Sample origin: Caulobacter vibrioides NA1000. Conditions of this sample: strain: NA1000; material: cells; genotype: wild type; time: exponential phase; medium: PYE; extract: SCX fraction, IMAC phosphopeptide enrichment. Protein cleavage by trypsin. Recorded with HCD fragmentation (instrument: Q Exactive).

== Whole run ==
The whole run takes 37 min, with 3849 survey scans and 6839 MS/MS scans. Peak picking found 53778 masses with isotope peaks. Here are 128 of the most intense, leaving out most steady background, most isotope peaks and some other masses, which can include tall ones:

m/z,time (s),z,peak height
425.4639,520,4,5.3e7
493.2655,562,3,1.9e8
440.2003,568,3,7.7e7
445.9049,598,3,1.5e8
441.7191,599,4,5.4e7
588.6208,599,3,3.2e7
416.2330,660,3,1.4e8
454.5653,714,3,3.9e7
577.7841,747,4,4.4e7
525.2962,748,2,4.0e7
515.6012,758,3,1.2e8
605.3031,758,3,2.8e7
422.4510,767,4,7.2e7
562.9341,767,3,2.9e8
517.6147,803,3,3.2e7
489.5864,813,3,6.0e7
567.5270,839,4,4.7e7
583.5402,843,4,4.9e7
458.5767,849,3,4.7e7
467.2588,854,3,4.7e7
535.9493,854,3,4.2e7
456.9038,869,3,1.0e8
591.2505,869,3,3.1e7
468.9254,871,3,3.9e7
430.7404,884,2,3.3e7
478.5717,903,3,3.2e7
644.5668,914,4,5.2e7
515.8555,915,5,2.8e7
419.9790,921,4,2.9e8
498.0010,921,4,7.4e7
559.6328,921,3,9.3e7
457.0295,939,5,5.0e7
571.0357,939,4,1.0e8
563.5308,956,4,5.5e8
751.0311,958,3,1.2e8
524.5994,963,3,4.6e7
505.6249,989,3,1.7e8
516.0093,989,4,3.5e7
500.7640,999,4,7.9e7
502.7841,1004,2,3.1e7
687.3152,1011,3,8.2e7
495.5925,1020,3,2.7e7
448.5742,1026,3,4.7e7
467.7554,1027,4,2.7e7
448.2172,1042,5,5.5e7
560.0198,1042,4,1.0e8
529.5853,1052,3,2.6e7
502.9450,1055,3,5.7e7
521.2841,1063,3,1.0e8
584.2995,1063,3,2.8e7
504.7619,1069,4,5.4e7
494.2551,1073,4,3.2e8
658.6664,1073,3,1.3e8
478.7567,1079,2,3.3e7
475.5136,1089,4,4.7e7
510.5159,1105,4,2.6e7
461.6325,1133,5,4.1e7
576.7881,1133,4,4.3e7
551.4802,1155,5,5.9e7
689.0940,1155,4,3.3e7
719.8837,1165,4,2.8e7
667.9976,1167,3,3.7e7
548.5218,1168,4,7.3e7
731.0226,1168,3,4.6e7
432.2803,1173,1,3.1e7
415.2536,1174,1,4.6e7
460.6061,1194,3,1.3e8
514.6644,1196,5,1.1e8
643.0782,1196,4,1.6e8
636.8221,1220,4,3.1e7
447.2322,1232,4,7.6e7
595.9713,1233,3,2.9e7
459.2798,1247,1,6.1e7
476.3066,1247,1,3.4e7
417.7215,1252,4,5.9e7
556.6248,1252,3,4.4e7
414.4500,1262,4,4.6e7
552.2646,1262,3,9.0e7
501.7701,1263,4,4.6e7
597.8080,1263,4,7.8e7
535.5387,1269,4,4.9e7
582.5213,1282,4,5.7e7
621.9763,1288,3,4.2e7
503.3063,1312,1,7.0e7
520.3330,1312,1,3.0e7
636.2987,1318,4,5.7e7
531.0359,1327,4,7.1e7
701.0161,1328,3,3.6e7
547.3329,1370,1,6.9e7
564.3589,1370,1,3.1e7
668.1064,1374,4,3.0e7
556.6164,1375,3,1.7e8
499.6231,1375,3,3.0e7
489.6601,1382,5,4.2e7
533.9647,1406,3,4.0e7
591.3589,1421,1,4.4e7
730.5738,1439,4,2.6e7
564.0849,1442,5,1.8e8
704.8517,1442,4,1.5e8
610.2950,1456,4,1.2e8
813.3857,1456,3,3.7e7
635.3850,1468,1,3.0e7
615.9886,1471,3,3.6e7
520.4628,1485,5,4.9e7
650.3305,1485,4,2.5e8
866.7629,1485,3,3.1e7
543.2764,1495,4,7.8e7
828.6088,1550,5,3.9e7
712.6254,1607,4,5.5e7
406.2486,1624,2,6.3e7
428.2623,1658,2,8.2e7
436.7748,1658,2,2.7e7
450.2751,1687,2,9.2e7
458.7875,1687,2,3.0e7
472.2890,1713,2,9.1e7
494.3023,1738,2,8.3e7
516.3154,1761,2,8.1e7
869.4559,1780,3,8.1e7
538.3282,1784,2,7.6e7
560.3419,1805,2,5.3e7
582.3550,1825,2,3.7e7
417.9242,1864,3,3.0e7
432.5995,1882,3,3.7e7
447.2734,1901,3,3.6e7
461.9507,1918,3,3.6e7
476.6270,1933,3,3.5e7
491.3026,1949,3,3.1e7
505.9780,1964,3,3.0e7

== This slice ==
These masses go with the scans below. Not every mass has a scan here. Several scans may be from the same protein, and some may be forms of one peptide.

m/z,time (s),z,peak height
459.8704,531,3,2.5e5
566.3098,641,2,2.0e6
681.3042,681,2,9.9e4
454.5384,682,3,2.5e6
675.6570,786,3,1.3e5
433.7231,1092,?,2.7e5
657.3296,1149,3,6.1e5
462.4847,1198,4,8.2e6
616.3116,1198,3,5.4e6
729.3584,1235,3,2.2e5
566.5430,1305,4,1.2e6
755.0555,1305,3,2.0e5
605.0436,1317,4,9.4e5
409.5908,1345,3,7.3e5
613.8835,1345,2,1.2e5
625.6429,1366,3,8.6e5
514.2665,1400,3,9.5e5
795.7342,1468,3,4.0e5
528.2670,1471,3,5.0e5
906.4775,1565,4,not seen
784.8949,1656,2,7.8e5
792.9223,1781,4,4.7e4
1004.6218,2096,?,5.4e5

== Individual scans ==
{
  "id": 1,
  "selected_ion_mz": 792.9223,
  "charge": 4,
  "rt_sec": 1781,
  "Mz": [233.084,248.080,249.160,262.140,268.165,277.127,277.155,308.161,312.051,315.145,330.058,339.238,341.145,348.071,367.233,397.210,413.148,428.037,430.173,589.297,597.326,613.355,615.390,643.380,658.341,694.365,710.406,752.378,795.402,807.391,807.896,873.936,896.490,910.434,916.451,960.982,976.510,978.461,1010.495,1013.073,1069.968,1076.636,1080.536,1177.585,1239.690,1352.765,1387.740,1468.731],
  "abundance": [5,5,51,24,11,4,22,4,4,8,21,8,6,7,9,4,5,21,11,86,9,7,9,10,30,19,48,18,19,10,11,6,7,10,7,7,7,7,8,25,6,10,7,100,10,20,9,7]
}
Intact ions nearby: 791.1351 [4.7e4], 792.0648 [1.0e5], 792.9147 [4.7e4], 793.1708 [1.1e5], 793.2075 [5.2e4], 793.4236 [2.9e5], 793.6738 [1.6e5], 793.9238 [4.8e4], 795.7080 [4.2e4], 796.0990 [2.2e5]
Suggested sequence: YLGPLVPKEELIWQDPIPAVDHPLADDK
Estimated confidence: very likely, 90%
Peak annotations: 249.160 a(2); 262.140 y(2); 268.165 LGP internal; 277.155 b(2); 315.145 WQ internal; 341.145 QDP internal; 367.233 GPLV internal; 397.210 PLAD internal; 430.173 WQD internal; 589.297 y(11)(2+); 597.326 PKEEL internal; 615.390 a(6); 643.380 b(6); 658.341 y(6); 694.365 y(13)(2+); 710.406 PKEELI internal; 795.402 y(7); 807.391 y(15)-NH3(2+); 807.896 y(15)-NH3(2+)+i; 910.434 y(8); 1080.536 y(10); 1177.585 y(11); 1239.690 b(11); 1387.740 y(13)

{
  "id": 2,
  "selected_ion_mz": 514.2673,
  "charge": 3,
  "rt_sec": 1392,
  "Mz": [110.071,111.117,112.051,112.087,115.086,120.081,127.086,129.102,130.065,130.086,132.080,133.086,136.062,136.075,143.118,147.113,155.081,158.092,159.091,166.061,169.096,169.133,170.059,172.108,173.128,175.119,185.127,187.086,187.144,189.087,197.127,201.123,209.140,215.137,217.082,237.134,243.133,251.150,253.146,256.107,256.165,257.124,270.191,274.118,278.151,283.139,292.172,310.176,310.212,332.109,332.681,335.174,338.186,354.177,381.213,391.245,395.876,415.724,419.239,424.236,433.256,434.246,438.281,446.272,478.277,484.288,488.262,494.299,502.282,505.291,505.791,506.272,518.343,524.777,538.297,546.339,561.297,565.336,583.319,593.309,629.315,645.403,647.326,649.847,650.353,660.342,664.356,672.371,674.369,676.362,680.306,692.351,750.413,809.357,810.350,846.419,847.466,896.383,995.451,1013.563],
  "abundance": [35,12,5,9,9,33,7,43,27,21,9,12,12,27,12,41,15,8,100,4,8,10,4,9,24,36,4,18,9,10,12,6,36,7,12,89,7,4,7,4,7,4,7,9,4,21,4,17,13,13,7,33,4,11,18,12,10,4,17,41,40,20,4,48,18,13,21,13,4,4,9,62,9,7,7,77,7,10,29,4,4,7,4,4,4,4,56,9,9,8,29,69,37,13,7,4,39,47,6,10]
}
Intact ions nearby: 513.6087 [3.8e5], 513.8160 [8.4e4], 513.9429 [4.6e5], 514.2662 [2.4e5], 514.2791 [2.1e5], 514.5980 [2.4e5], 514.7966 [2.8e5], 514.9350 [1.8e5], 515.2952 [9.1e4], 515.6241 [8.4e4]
Suggested sequence: HVPVLVSEDMVGMK
Estimated confidence: near certain, 99%
Peak annotations: 110.071 immonium H; 129.102 y(1)-H2O; 130.086 y(1)-NH3; 147.113 y(1); 209.140 a(2); 237.134 b(2); 278.151 y(2); 310.212 PVL internal; 332.109 SED internal; 335.174 y(3); 433.256 b(4); 434.246 y(4); 518.343 a(5); 546.339 b(5); 645.403 b(6); 680.306 y(6); 809.357 y(7); 896.383 y(8); 995.451 y(9)
Looks chimeric with: RYVSWPGQALAYK (3+), giving 310.176 y(2); 381.213 y(3); 419.239 b(3); 494.299 y(4); 506.272 b(4); 565.336 y(5); 692.351 b(5); 750.413 y(7); 846.419 b(7); 847.466 y(8)

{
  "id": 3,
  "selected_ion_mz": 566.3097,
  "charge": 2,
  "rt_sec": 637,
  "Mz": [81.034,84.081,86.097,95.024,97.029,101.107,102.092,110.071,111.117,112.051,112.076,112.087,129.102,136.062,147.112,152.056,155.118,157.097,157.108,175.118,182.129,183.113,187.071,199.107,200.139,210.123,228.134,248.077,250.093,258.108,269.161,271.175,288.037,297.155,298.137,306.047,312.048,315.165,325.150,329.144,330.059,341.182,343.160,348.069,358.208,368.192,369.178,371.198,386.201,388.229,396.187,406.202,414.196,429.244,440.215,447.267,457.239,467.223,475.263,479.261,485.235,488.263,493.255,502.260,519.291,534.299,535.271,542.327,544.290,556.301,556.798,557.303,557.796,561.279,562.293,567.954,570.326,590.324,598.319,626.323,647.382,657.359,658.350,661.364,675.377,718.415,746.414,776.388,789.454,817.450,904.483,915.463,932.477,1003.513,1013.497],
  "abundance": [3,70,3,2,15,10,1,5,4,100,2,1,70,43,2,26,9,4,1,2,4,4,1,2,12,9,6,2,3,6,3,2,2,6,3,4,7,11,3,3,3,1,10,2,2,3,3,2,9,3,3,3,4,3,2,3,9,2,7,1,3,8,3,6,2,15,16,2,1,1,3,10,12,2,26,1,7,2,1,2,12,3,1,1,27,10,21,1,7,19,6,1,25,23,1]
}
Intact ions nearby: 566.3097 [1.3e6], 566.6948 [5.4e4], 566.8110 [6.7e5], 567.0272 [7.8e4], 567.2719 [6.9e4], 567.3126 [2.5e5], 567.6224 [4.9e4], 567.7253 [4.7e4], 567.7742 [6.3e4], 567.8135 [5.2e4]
Suggested sequence: KADAALSS[+27.9949]GRK
Estimated confidence: toss-up, 40%
Alternative assignments: KADAALS[+27.9949]SGRK [long shot, 15%]
The peaks do not settle the modification site.
Peak annotations for the first candidate: 84.081 immonium K-NH3; 86.097 immonium L/I; 101.107 a(1); 112.087 immonium R-NH3; 129.102 y(1)-H2O; 147.112 y(1); 182.129 b(2)-H2O; 183.113 b(2)-NH3; 200.139 b(2); 258.108 ADA internal; 297.155 b(3)-H2O; 298.137 b(3)-NH3; 315.165 b(3); 329.144 ADAA internal; 358.208 a(4); 368.192 b(4)-H2O; 369.178 b(4)-NH3; 386.201 b(4); 406.202 b(9)-H2O(2+); 429.244 a(5); 440.215 b(5)-NH3; 457.239 b(5); 475.263 y(4); 493.255 b(10)(2+); 502.260 y(10)(2+); 542.327 a(6); 557.303 precursor-H2O(2+); 557.796 precursor-NH3(2+); 562.293 y(5); 570.326 b(6); 657.359 b(7); 658.350 y(6)-NH3; 675.377 y(6); 746.414 y(7); 817.450 y(8); 932.477 y(9); 1003.513 y(10)

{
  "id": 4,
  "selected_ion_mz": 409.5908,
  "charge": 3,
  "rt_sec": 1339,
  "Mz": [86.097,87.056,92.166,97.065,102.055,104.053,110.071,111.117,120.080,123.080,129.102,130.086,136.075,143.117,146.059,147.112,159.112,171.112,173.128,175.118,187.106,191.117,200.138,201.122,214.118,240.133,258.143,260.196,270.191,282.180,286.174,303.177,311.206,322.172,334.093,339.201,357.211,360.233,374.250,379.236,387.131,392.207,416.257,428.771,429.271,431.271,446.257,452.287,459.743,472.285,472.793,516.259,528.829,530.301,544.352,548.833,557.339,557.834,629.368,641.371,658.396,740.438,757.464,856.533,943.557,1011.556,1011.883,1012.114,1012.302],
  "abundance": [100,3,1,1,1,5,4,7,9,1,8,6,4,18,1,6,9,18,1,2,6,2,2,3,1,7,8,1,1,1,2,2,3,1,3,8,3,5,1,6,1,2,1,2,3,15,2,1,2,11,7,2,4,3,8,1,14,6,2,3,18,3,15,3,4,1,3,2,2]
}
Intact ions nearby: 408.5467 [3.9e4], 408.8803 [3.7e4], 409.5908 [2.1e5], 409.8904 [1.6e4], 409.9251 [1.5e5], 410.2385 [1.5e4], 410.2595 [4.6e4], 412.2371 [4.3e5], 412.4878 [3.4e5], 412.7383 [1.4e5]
Suggested sequence: IGLSVVNLAGRK
Estimated confidence: near certain, 99%
Peak annotations: 86.097 immonium L/I; 87.056 immonium N; 129.102 y(1)-H2O; 130.086 y(1)-NH3; 143.117 a(2); 147.112 y(1); 159.112 SV-CO internal; 171.112 b(2); 173.128 LS-CO internal; 187.106 SV internal; 201.122 LS internal; 214.118 VN internal; 240.133 GLS-H2O internal; 258.143 GLS internal; 286.174 SVV internal; 357.211 GLSV internal; 360.233 y(3); 379.236 y(7)(2+); 428.771 y(8)(2+); 431.271 y(4); 452.287 b(5)-H2O; 472.285 y(9)(2+); 528.829 y(10)(2+); 544.352 y(5); 557.339 y(11)(2+); 641.371 y(6)-NH3; 658.396 y(6); 740.438 y(7)-NH3; 757.464 y(7); 856.533 y(8); 943.557 y(9)

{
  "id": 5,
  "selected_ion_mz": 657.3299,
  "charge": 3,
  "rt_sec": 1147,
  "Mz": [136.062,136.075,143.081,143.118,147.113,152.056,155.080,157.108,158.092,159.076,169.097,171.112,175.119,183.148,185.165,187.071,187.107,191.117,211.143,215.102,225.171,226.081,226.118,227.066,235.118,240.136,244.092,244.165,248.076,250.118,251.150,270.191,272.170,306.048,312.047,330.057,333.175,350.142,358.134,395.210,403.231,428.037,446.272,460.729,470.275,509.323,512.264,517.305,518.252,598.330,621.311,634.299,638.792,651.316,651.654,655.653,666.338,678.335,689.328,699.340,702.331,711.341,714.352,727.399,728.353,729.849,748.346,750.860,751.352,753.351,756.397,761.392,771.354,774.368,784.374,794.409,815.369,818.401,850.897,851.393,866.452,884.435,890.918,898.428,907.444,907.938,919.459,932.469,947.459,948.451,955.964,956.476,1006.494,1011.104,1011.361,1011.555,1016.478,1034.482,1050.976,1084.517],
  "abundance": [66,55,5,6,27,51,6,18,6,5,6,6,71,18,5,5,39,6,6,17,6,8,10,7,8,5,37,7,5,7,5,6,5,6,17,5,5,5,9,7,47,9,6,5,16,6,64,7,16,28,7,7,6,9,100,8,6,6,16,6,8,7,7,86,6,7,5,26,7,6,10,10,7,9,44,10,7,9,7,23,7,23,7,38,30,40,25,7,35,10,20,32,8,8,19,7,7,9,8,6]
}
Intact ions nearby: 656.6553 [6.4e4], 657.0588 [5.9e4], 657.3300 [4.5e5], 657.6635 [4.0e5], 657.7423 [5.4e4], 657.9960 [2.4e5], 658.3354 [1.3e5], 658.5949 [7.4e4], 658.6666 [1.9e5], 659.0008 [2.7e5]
Suggested sequence: RIAEAGYGESYVRDVER
Estimated confidence: near certain, 99%
Peak annotations: 136.075 immonium Y; 157.108 y(1)-H2O; 158.092 y(1)-NH3; 159.076 GE-CO internal; 175.119 y(1); 187.071 GE internal; 187.107 DV-CO internal; 215.102 DV internal; 270.191 b(2); 403.231 y(3); 470.275 b(4); 512.264 y(8)(2+); 518.252 y(4); 598.330 b(6); 651.316 precursor-H2O(3+); 651.654 precursor-NH3(3+); 750.860 y(13)(2+); 756.397 y(6)-NH3; 761.392 b(7); 784.374 b(14)(2+); 815.369 y(14)(2+); 818.401 b(8); 850.897 y(15)(2+); 898.428 b(16)(2+); 907.444 y(16)(2+); 907.938 y(16)(2+)+i; 919.459 y(7)-NH3; 947.459 b(9); 1006.494 y(8)-NH3; 1016.478 b(10)-H2O; 1034.482 b(10)

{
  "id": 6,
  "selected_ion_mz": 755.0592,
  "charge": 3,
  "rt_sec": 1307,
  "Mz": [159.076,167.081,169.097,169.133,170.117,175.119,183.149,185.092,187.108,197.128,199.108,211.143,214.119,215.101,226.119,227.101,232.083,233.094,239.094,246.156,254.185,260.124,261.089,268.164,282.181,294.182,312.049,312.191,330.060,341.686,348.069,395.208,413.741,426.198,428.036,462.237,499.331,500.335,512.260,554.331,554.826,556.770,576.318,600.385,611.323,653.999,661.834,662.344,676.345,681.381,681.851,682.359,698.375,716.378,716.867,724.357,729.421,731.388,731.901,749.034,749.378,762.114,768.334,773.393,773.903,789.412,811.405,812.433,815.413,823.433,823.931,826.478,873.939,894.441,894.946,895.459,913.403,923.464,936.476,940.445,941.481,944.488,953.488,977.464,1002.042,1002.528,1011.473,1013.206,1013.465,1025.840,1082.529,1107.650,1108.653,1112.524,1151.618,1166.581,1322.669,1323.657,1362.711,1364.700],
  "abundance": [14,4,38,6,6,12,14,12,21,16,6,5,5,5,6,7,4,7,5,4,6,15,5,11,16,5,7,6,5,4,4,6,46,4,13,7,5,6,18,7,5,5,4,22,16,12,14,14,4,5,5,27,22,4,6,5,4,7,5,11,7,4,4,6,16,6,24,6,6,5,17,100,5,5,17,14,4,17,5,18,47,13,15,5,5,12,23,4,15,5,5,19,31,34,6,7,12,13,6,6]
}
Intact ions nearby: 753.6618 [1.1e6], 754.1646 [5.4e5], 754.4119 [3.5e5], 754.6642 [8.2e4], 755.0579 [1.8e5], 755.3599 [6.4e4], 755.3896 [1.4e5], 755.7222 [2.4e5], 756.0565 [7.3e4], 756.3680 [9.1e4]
Suggested sequence: EMVSRLPQPLTAEEAVHERA
Estimated confidence: very likely, 90%
Peak annotations: 233.094 a(2); 246.156 y(2); 261.089 b(2); 294.182 PLT-H2O internal; 312.191 PLT internal; 341.686 y(6)(2+); 462.237 b(8)-H2O(2+); 512.260 y(4); 556.770 y(10)(2+); 576.318 b(10)(2+); 611.323 y(5); 661.834 y(12)(2+); 682.359 y(6); 698.375 b(6)-H2O; 716.378 b(6); 716.867 y(13)-H2O(2+); 749.378 precursor-NH3(3+); 811.405 y(7); 923.464 b(8)-H2O; 936.476 b(17)-NH3(2+); 940.445 y(8); 941.481 b(8); 1002.042 y(18)(2+); 1011.473 y(9); 1112.524 y(10); 1151.618 b(10); 1322.669 y(12)

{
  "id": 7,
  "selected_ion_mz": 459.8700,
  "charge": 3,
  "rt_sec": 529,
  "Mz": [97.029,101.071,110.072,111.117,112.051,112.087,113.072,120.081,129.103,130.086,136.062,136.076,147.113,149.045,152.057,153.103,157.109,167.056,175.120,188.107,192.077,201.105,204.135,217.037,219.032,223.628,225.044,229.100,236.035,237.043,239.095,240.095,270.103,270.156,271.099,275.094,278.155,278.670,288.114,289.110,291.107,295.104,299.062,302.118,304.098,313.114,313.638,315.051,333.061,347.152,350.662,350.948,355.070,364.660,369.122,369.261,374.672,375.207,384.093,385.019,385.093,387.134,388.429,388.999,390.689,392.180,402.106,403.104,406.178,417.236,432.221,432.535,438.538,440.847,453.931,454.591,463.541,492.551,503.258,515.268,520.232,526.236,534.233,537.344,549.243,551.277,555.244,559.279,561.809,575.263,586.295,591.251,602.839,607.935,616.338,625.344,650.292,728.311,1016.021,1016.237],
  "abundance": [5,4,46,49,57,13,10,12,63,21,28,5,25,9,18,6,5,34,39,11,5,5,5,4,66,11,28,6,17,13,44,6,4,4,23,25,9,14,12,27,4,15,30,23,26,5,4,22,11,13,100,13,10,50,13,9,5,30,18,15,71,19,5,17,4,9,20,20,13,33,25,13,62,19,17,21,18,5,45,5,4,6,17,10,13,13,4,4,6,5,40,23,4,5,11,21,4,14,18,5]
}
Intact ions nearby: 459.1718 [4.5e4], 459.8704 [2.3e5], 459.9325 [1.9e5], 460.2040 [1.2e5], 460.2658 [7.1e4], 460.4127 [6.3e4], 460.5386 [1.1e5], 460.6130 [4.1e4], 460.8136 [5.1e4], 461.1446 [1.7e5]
Suggested sequence: FRDDGHM[+15.9949]AGAER
Estimated confidence: near certain, 99%
Peak annotations: 110.072 immonium H; 112.087 immonium R-NH3; 120.081 immonium F; 157.109 y(1)-H2O; 175.120 y(1); 188.107 y(3)(2+); 364.660 b(6)(2+); 432.221 y(4); 438.538 precursor-CH4SO(3+); 503.258 y(5); 534.233 b(4); 586.295 y(6)-CH4SO; 591.251 b(5); 650.292 y(6); 728.311 b(6)

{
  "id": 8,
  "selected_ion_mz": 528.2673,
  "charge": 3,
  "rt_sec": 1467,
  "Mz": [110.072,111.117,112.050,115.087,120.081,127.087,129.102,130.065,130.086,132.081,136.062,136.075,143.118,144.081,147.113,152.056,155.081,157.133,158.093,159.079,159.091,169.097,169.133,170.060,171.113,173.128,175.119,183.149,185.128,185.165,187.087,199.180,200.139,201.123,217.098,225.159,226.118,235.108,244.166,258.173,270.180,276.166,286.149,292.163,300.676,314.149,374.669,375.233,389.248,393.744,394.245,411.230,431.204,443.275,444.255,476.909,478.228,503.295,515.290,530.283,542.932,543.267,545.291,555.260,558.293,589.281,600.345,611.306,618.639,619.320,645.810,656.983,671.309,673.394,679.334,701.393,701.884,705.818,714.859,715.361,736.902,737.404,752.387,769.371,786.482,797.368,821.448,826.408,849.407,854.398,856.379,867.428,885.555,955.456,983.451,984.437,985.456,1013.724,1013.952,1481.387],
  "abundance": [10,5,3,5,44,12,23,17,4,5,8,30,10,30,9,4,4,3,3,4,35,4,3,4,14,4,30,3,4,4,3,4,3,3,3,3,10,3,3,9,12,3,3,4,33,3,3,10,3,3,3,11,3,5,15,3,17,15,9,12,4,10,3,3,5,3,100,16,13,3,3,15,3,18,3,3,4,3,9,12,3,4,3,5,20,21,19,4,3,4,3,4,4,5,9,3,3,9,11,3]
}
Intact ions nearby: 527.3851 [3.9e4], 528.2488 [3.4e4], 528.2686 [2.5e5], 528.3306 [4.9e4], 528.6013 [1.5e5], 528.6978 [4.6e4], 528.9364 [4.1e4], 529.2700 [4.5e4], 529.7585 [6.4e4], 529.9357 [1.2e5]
Suggested sequence: GPANRDWWPQSLR
Estimated confidence: near certain, 99%
Peak annotations: 127.087 a(2); 155.081 b(2); 158.093 y(1)-NH3; 159.091 immonium W; 175.119 y(1); 226.118 b(3); 292.163 y(5)-NH3(2+); 300.676 y(5)(2+); 375.233 y(3); 476.909 y(11)(3+); 503.295 y(4); 600.345 y(5); 679.334 y(10)(2+); 714.859 y(11)(2+); 715.361 y(11)(2+)+i; 769.371 a(7); 797.368 b(7); 955.456 a(8); 983.451 b(8)

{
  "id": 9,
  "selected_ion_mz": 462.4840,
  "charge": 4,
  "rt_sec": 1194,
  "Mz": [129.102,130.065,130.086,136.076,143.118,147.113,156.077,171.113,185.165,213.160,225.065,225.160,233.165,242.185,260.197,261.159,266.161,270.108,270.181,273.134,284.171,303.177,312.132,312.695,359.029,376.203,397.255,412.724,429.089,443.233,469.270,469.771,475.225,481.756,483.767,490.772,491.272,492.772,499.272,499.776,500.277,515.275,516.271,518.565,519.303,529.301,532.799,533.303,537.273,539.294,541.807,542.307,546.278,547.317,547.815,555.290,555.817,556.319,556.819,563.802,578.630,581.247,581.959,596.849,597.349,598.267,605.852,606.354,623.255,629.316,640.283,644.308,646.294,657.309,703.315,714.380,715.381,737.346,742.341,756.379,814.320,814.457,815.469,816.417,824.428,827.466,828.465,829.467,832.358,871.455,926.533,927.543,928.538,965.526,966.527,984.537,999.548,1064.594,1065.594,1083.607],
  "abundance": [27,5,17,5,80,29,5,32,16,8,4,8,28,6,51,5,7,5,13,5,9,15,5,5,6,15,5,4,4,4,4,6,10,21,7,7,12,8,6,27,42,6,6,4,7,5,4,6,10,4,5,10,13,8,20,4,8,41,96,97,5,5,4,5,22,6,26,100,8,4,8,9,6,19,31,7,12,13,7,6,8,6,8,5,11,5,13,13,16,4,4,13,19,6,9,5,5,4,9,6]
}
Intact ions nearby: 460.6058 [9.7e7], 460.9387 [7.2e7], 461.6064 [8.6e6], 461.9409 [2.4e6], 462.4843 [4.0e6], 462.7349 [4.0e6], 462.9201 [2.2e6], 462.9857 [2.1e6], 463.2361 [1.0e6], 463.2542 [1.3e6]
Suggested sequence: NWRAEVEGGYRPGDLK
Estimated confidence: very likely, 90%
Peak annotations: 129.102 y(1)-H2O; 130.086 y(1)-NH3; 136.076 immonium Y; 147.113 y(1); 242.185 y(2)-H2O; 260.197 y(2); 273.134 a(2); 481.756 y(9)(2+); 516.271 y(14)(3+); 529.301 y(5); 537.273 y(10)-H2O(2+); 546.278 y(10)(2+); 629.316 a(5); 640.283 b(5)-NH3; 657.309 b(5); 756.379 b(6)

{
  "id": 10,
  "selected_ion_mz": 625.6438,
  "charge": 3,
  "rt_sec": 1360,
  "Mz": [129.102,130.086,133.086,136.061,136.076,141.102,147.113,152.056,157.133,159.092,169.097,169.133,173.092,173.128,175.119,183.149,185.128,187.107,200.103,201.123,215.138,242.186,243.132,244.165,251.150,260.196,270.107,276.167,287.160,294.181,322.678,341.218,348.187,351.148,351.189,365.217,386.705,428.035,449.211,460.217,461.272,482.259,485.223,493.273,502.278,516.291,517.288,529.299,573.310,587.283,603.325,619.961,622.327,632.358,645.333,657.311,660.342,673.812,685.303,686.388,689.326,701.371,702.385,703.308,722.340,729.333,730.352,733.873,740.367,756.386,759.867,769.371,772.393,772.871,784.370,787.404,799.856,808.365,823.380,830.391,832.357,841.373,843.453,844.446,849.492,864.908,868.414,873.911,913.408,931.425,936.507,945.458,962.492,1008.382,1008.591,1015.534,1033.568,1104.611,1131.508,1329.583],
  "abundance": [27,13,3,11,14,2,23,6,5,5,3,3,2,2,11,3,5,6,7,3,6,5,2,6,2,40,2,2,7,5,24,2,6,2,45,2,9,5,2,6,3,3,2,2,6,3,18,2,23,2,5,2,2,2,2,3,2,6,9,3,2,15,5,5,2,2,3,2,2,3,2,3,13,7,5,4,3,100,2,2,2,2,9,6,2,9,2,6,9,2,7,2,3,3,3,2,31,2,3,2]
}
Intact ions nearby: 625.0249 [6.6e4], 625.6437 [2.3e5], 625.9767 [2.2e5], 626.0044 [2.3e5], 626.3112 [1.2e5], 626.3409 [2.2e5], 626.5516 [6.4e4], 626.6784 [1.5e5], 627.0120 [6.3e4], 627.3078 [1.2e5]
Relative to scan 9, the neutral mass is about 28.00 Da heavier. The peaks in common include that scan's y(1), y(2) and y(5). Moved by the same mass: scan 9's b(5) to 685.303, b(6) to 784.370.
Suggested sequence: [+27.9949]-NWRAEVEGGYRPGDLK
Estimated confidence: toss-up, 55%
Peak annotations: 129.102 y(1)-H2O; 130.086 y(1)-NH3; 136.076 immonium Y; 147.113 y(1); 159.092 immonium W; 242.186 y(2)-H2O; 260.196 y(2); 270.107 PGD internal; 485.223 b(3); 529.299 y(5); 619.961 precursor-NH3(3+); 657.311 a(5); 673.812 b(11)(2+); 685.303 b(5); 722.340 b(12)(2+); 784.370 b(6); 799.856 b(14)-NH3(2+); 808.365 b(14)(2+); 864.908 b(15)(2+); 913.408 b(7); 1329.583 b(11)-NH3

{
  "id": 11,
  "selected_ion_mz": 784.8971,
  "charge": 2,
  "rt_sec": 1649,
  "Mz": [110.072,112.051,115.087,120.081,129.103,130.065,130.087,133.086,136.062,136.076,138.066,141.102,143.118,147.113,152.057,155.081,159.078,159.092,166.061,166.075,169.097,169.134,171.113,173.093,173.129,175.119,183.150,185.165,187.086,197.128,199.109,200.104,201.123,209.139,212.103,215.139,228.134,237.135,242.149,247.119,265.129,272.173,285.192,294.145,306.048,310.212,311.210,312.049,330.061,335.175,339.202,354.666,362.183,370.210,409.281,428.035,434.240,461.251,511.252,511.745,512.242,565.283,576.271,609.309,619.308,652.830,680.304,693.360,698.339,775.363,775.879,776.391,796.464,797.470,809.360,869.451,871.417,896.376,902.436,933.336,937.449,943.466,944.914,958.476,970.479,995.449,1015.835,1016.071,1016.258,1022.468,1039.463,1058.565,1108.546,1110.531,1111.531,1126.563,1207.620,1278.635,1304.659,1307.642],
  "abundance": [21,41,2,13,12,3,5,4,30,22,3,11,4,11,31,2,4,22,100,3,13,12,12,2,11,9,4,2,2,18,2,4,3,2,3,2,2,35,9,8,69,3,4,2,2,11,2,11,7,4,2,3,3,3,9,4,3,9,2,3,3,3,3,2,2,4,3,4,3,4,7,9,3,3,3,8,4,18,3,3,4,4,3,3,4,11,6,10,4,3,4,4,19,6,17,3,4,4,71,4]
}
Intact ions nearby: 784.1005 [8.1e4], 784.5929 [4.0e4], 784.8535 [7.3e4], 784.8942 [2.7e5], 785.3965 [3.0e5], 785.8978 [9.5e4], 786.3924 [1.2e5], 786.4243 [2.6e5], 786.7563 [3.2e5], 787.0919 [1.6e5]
Against scan 2, this peptide measures about 28.00 Da heavier. Recurring here: that scan's y(1), y(3), y(4), y(6), y(7), y(8) and y(9). Moved by the same mass: that scan's b(2) to 265.129, b(4) to 461.251.
Suggested sequence: [+27.9949]-HVPVLVSEDMVGMK
Estimated confidence: very likely, 90%
Peak annotations: 110.072 immonium H; 129.103 y(1)-H2O; 130.087 y(1)-NH3; 138.066 a(1); 147.113 y(1); 166.061 b(1); 169.134 VP-CO internal; 197.128 VP internal; 237.135 a(2); 247.119 b(2)-H2O; 265.129 b(2); 310.212 PVL internal; 335.175 y(3); 362.183 b(3); 409.281 VPVL internal; 434.240 y(4); 461.251 b(4); 565.283 y(5); 652.830 y(12)(2+); 680.304 y(6); 693.360 y(13)-H2O(2+); 775.879 precursor-H2O(2+); 776.391 precursor-NH3(2+); 809.360 y(7); 896.376 y(8); 995.449 y(9); 1108.546 y(10); 1207.620 y(11); 1304.659 y(12)

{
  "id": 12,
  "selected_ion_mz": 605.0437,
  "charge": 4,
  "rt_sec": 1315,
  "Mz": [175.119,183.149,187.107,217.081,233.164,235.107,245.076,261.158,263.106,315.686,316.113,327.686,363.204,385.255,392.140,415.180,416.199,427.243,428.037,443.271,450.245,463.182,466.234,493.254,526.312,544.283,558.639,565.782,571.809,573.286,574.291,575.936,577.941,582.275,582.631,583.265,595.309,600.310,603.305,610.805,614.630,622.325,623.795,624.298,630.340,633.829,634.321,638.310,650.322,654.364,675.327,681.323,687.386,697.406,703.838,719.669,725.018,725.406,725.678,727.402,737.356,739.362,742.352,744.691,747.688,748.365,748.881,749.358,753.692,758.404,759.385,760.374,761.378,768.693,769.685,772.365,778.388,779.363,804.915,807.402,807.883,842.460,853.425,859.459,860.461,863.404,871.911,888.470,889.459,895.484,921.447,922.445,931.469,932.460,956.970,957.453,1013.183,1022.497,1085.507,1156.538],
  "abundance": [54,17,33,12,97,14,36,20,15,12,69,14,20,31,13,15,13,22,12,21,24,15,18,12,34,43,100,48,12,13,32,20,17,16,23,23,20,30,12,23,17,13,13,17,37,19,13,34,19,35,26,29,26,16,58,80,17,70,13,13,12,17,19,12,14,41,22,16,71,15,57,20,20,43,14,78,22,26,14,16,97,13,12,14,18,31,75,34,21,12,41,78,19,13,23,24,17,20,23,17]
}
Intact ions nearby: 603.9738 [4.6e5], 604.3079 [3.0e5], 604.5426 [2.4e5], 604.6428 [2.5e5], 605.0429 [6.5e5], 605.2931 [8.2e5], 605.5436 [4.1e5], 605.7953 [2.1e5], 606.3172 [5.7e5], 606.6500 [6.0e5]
Suggested sequence: IFDEAVQAHGEGRLDEAEAGFR
Estimated confidence: near certain, 99%
Peak annotations: 175.119 y(1); 233.164 a(2); 261.158 b(2); 316.113 DEA internal; 415.180 DEAV internal; 450.245 y(4); 463.182 FDEA internal; 573.286 y(10)-H2O(2+); 610.805 y(11)(2+); 614.630 y(17)(3+); 638.310 y(18)(3+); 650.322 y(6); 675.327 b(6); 681.323 y(19)(3+); 703.838 y(13)(2+); 719.669 y(20)(3+); 768.693 y(21)(3+); 772.365 y(14)(2+); 779.363 y(7); 807.883 y(15)(2+); 863.404 y(16)-NH3(2+); 871.911 y(16)(2+); 921.447 y(17)(2+); 956.970 y(18)(2+)

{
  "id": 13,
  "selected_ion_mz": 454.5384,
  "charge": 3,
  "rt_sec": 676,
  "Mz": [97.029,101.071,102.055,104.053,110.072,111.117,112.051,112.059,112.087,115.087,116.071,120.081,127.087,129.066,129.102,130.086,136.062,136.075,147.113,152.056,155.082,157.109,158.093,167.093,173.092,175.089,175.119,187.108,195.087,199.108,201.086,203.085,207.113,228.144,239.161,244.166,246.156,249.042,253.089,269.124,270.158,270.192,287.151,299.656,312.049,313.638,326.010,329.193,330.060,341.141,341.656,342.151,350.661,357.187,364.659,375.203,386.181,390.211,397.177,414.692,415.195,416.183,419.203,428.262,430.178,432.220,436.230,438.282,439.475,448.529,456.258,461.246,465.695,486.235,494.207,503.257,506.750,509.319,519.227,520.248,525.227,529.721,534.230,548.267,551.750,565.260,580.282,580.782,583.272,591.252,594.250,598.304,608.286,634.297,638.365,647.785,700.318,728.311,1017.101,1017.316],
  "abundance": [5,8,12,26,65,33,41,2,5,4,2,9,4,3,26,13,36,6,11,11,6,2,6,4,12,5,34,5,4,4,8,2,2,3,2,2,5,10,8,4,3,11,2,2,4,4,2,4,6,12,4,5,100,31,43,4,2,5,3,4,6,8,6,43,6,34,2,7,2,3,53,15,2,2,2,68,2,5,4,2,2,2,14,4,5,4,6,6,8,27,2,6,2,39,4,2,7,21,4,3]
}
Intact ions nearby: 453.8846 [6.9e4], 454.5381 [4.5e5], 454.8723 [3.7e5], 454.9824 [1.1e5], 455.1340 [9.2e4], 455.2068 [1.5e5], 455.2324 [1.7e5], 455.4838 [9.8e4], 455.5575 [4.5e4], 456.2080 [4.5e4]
Compared with scan 7, this peptide measures about 15.99 Da lighter. The peaks in common include that scan's b(4), b(5), b(6), b(6)(2+), y(1), y(4) and y(5). Shifted by that mass: scan 7's y(6) to 634.297.
Suggested sequence: FRDDGHMAGAER
Estimated confidence: near certain, 99%
Peak annotations: 101.071 AG-CO internal; 102.055 immonium E; 104.053 immonium M; 110.072 immonium H; 112.087 immonium R-NH3; 120.081 immonium F; 129.066 AG internal; 157.109 y(1)-H2O; 158.093 y(1)-NH3; 167.093 GH-CO internal; 173.092 AE-CO internal; 175.089 MA-CO internal; 175.119 y(1); 195.087 GH internal; 201.086 AE internal; 203.085 MA internal; 287.151 b(2)-NH3; 357.187 y(3)-H2O; 364.659 b(6)(2+); 375.203 y(3); 386.181 y(7)(2+); 414.692 y(8)(2+); 415.195 y(4)-NH3; 419.203 b(3); 430.178 b(7)(2+); 432.220 y(4); 465.695 b(8)(2+); 486.235 y(5)-NH3; 494.207 b(9)(2+); 503.257 y(5); 529.721 b(10)(2+); 534.230 b(4); 591.252 b(5); 594.250 b(11)(2+); 634.297 y(6); 700.318 a(6); 728.311 b(6)

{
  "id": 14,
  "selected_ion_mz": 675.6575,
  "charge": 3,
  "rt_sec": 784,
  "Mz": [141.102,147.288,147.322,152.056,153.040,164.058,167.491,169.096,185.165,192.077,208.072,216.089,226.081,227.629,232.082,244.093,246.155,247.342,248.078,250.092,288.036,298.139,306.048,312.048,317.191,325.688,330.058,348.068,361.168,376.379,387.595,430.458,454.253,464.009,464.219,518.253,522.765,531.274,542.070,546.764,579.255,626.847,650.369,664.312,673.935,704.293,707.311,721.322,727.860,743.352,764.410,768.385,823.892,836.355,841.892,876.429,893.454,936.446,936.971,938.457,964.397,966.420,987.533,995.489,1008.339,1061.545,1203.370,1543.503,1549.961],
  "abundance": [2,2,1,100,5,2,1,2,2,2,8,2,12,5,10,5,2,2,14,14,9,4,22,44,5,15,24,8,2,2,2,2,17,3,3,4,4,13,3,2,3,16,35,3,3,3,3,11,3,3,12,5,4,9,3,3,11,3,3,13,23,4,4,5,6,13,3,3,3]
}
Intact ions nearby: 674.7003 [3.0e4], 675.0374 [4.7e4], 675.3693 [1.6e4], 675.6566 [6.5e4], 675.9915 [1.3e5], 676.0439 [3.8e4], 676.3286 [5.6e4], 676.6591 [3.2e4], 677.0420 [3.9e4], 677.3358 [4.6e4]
Suggested sequence: [+27.9949]-SQPTHQEQPAENPVHAAR
Estimated confidence: very likely, 90%
Peak annotations: 226.081 b(2)-H2O; 227.629 y(4)(2+); 244.093 b(2); 246.155 y(2); 298.139 PAE internal; 317.191 y(3); 325.688 y(6)(2+); 454.253 y(4); 464.219 QPTH internal; 522.765 y(10)-NH3(2+); 531.274 y(10)(2+); 579.255 b(5); 650.369 y(6); 707.311 b(6); 721.322 PTHQEQ internal; 764.410 y(7); 836.355 b(7); 876.429 y(8)-NH3; 893.454 y(8); 964.397 b(8); 1061.545 y(10)

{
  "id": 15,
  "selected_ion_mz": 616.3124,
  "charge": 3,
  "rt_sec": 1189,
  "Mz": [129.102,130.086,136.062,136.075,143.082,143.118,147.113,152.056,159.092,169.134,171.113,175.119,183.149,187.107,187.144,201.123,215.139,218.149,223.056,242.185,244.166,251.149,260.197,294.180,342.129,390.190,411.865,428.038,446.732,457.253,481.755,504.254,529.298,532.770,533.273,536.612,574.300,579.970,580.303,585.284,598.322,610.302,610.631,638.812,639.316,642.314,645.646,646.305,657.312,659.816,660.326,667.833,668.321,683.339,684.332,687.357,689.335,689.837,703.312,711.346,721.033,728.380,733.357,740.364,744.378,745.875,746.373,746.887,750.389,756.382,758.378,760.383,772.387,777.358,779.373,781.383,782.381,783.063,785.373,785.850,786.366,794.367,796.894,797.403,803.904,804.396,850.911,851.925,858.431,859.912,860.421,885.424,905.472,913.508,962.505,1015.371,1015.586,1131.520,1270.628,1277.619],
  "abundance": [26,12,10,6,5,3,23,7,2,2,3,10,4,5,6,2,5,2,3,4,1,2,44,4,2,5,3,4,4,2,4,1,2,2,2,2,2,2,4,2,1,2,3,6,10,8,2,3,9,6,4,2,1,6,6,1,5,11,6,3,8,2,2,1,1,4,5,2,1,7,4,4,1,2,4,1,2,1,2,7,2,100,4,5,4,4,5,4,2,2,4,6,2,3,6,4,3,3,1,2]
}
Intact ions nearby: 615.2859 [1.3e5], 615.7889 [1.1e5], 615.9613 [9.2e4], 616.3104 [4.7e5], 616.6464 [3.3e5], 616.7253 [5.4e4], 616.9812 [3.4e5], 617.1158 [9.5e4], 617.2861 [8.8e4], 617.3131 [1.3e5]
Same neutral mass as scan 9, in a different charge state and at about the same time. The peaks in common include that scan's b(5), b(6), y(1), y(2), y(5) and y(9)(2+).
Suggested sequence: NWRAEVEGGYRPGDLK
Estimated confidence: near certain, 99%
Peak annotations: 129.102 y(1)-H2O; 130.086 y(1)-NH3; 136.075 immonium Y; 147.113 y(1); 159.092 immonium W; 242.185 y(2)-H2O; 260.197 y(2); 481.755 y(9)(2+); 529.298 y(5); 610.302 precursor-H2O(3+); 610.631 precursor-NH3(3+); 657.312 b(5); 659.816 b(11)(2+); 660.326 y(12)(2+); 728.380 a(6); 756.382 b(6); 785.850 b(14)-NH3(2+); 794.367 b(14)(2+); 850.911 b(15)(2+); 858.431 y(15)-NH3(2+); 885.424 b(7); 962.505 y(9)

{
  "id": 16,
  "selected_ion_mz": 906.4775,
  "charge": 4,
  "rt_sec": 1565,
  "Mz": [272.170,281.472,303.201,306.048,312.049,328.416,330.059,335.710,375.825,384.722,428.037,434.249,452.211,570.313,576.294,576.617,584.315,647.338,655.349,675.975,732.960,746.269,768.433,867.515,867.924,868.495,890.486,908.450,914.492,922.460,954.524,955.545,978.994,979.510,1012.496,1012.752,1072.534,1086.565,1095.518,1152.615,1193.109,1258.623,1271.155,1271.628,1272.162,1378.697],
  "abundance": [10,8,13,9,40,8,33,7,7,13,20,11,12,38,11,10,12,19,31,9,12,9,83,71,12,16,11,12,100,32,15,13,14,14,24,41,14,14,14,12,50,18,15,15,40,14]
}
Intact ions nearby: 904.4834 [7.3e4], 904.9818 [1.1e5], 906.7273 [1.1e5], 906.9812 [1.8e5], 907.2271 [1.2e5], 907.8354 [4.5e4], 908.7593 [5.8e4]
Suggested sequence: ARAVADALVSQGVSQNVLGVDWKGESAPAVATGDGVK
Estimated confidence: very likely, 90%
Peak annotations: 303.201 y(3); 384.722 b(8)(2+); 434.249 b(9)(2+); 570.313 b(12)(2+); 576.294 y(6); 584.315 b(6); 647.338 y(7); 655.349 b(7); 768.433 b(8); 867.515 b(9); 890.486 b(18)(2+); 914.492 y(10); 922.460 y(19)(2+); 954.524 b(10); 978.994 y(20)(2+); 1193.109 y(24)(2+); 1258.623 y(14); 1271.155 y(26)(2+); 1378.697 y(28)(2+)

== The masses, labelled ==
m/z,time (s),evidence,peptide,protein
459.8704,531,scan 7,FRDDGHM[+15.9949]AGAER,Methyl-accepting chemotaxis protein (A0A0H3CAJ9)
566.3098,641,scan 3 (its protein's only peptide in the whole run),KADAALSS[+27.9949]GRK (only a guess),"rpsS, if the peptide is right (rests on one peptide)"
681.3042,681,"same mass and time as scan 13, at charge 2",FRDDGHMAGAER,Methyl-accepting chemotaxis protein (A0A0H3CAJ9)
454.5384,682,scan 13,FRDDGHMAGAER,Methyl-accepting chemotaxis protein (A0A0H3CAJ9)
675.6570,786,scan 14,[+27.9949]-SQPTHQEQPAENPVHAAR,Methyl-accepting chemotaxis protein (A0A0H3CAJ9)
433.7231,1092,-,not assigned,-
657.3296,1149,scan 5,RIAEAGYGESYVRDVER,Methyl-accepting chemotaxis protein (A0A0H3CAJ9)
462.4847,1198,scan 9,NWRAEVEGGYRPGDLK,Outer membrane protein (A0A0H3CCM9)
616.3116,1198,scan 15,NWRAEVEGGYRPGDLK,Outer membrane protein (A0A0H3CCM9)
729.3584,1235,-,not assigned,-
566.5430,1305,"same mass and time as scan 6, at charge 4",EMVSRLPQPLTAEEAVHERA,gltB
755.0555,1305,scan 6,EMVSRLPQPLTAEEAVHERA,gltB
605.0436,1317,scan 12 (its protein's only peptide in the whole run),IFDEAVQAHGEGRLDEAEAGFR,SAM-dependent methyltransferase (A0A0H3CA07) (rests on one peptide)
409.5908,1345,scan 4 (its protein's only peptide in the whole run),IGLSVVNLAGRK,Ferrichrome-iron receptor (A0A0H3C999) (rests on one peptide)
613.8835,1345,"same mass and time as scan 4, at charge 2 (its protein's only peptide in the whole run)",IGLSVVNLAGRK,Ferrichrome-iron receptor (A0A0H3C999) (rests on one peptide)
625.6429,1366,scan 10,[+27.9949]-NWRAEVEGGYRPGDLK (uncertain),"Outer membrane protein (A0A0H3CCM9), if the peptide is right"
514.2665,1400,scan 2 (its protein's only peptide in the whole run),HVPVLVSEDMVGMK,rpsS (rests on one peptide)
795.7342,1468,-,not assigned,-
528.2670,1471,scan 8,GPANRDWWPQSLR,katG
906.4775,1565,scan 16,ARAVADALVSQGVSQNVLGVDWKGESAPAVATGDGVK,Outer membrane protein (A0A0H3CCM9)
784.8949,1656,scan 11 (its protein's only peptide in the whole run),[+27.9949]-HVPVLVSEDMVGMK,rpsS (rests on one peptide)
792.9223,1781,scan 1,YLGPLVPKEELIWQDPIPAVDHPLADDK,katG
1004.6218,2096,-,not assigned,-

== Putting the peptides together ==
- Scans 1 and 8: 2 peptides of Catalase-peroxidase (katG, O31066). These scans cover residues 20-32 and 413-440 of its 727 residues.
- Scans 5, 7, 13 and 14: 3 peptides of Methyl-accepting chemotaxis protein (CCNA_02402, A0A0H3CAJ9). These scans cover residues 56-67, 75-91 and 486-503 of its 514 residues.
- Scans 9, 15 and 16: 2 peptides of Outer membrane protein (CCNA_03609, A0A0H3CCM9). These scans cover residues 78-93 and 352-388 of its 401 residues. Scan 10 may belong here too.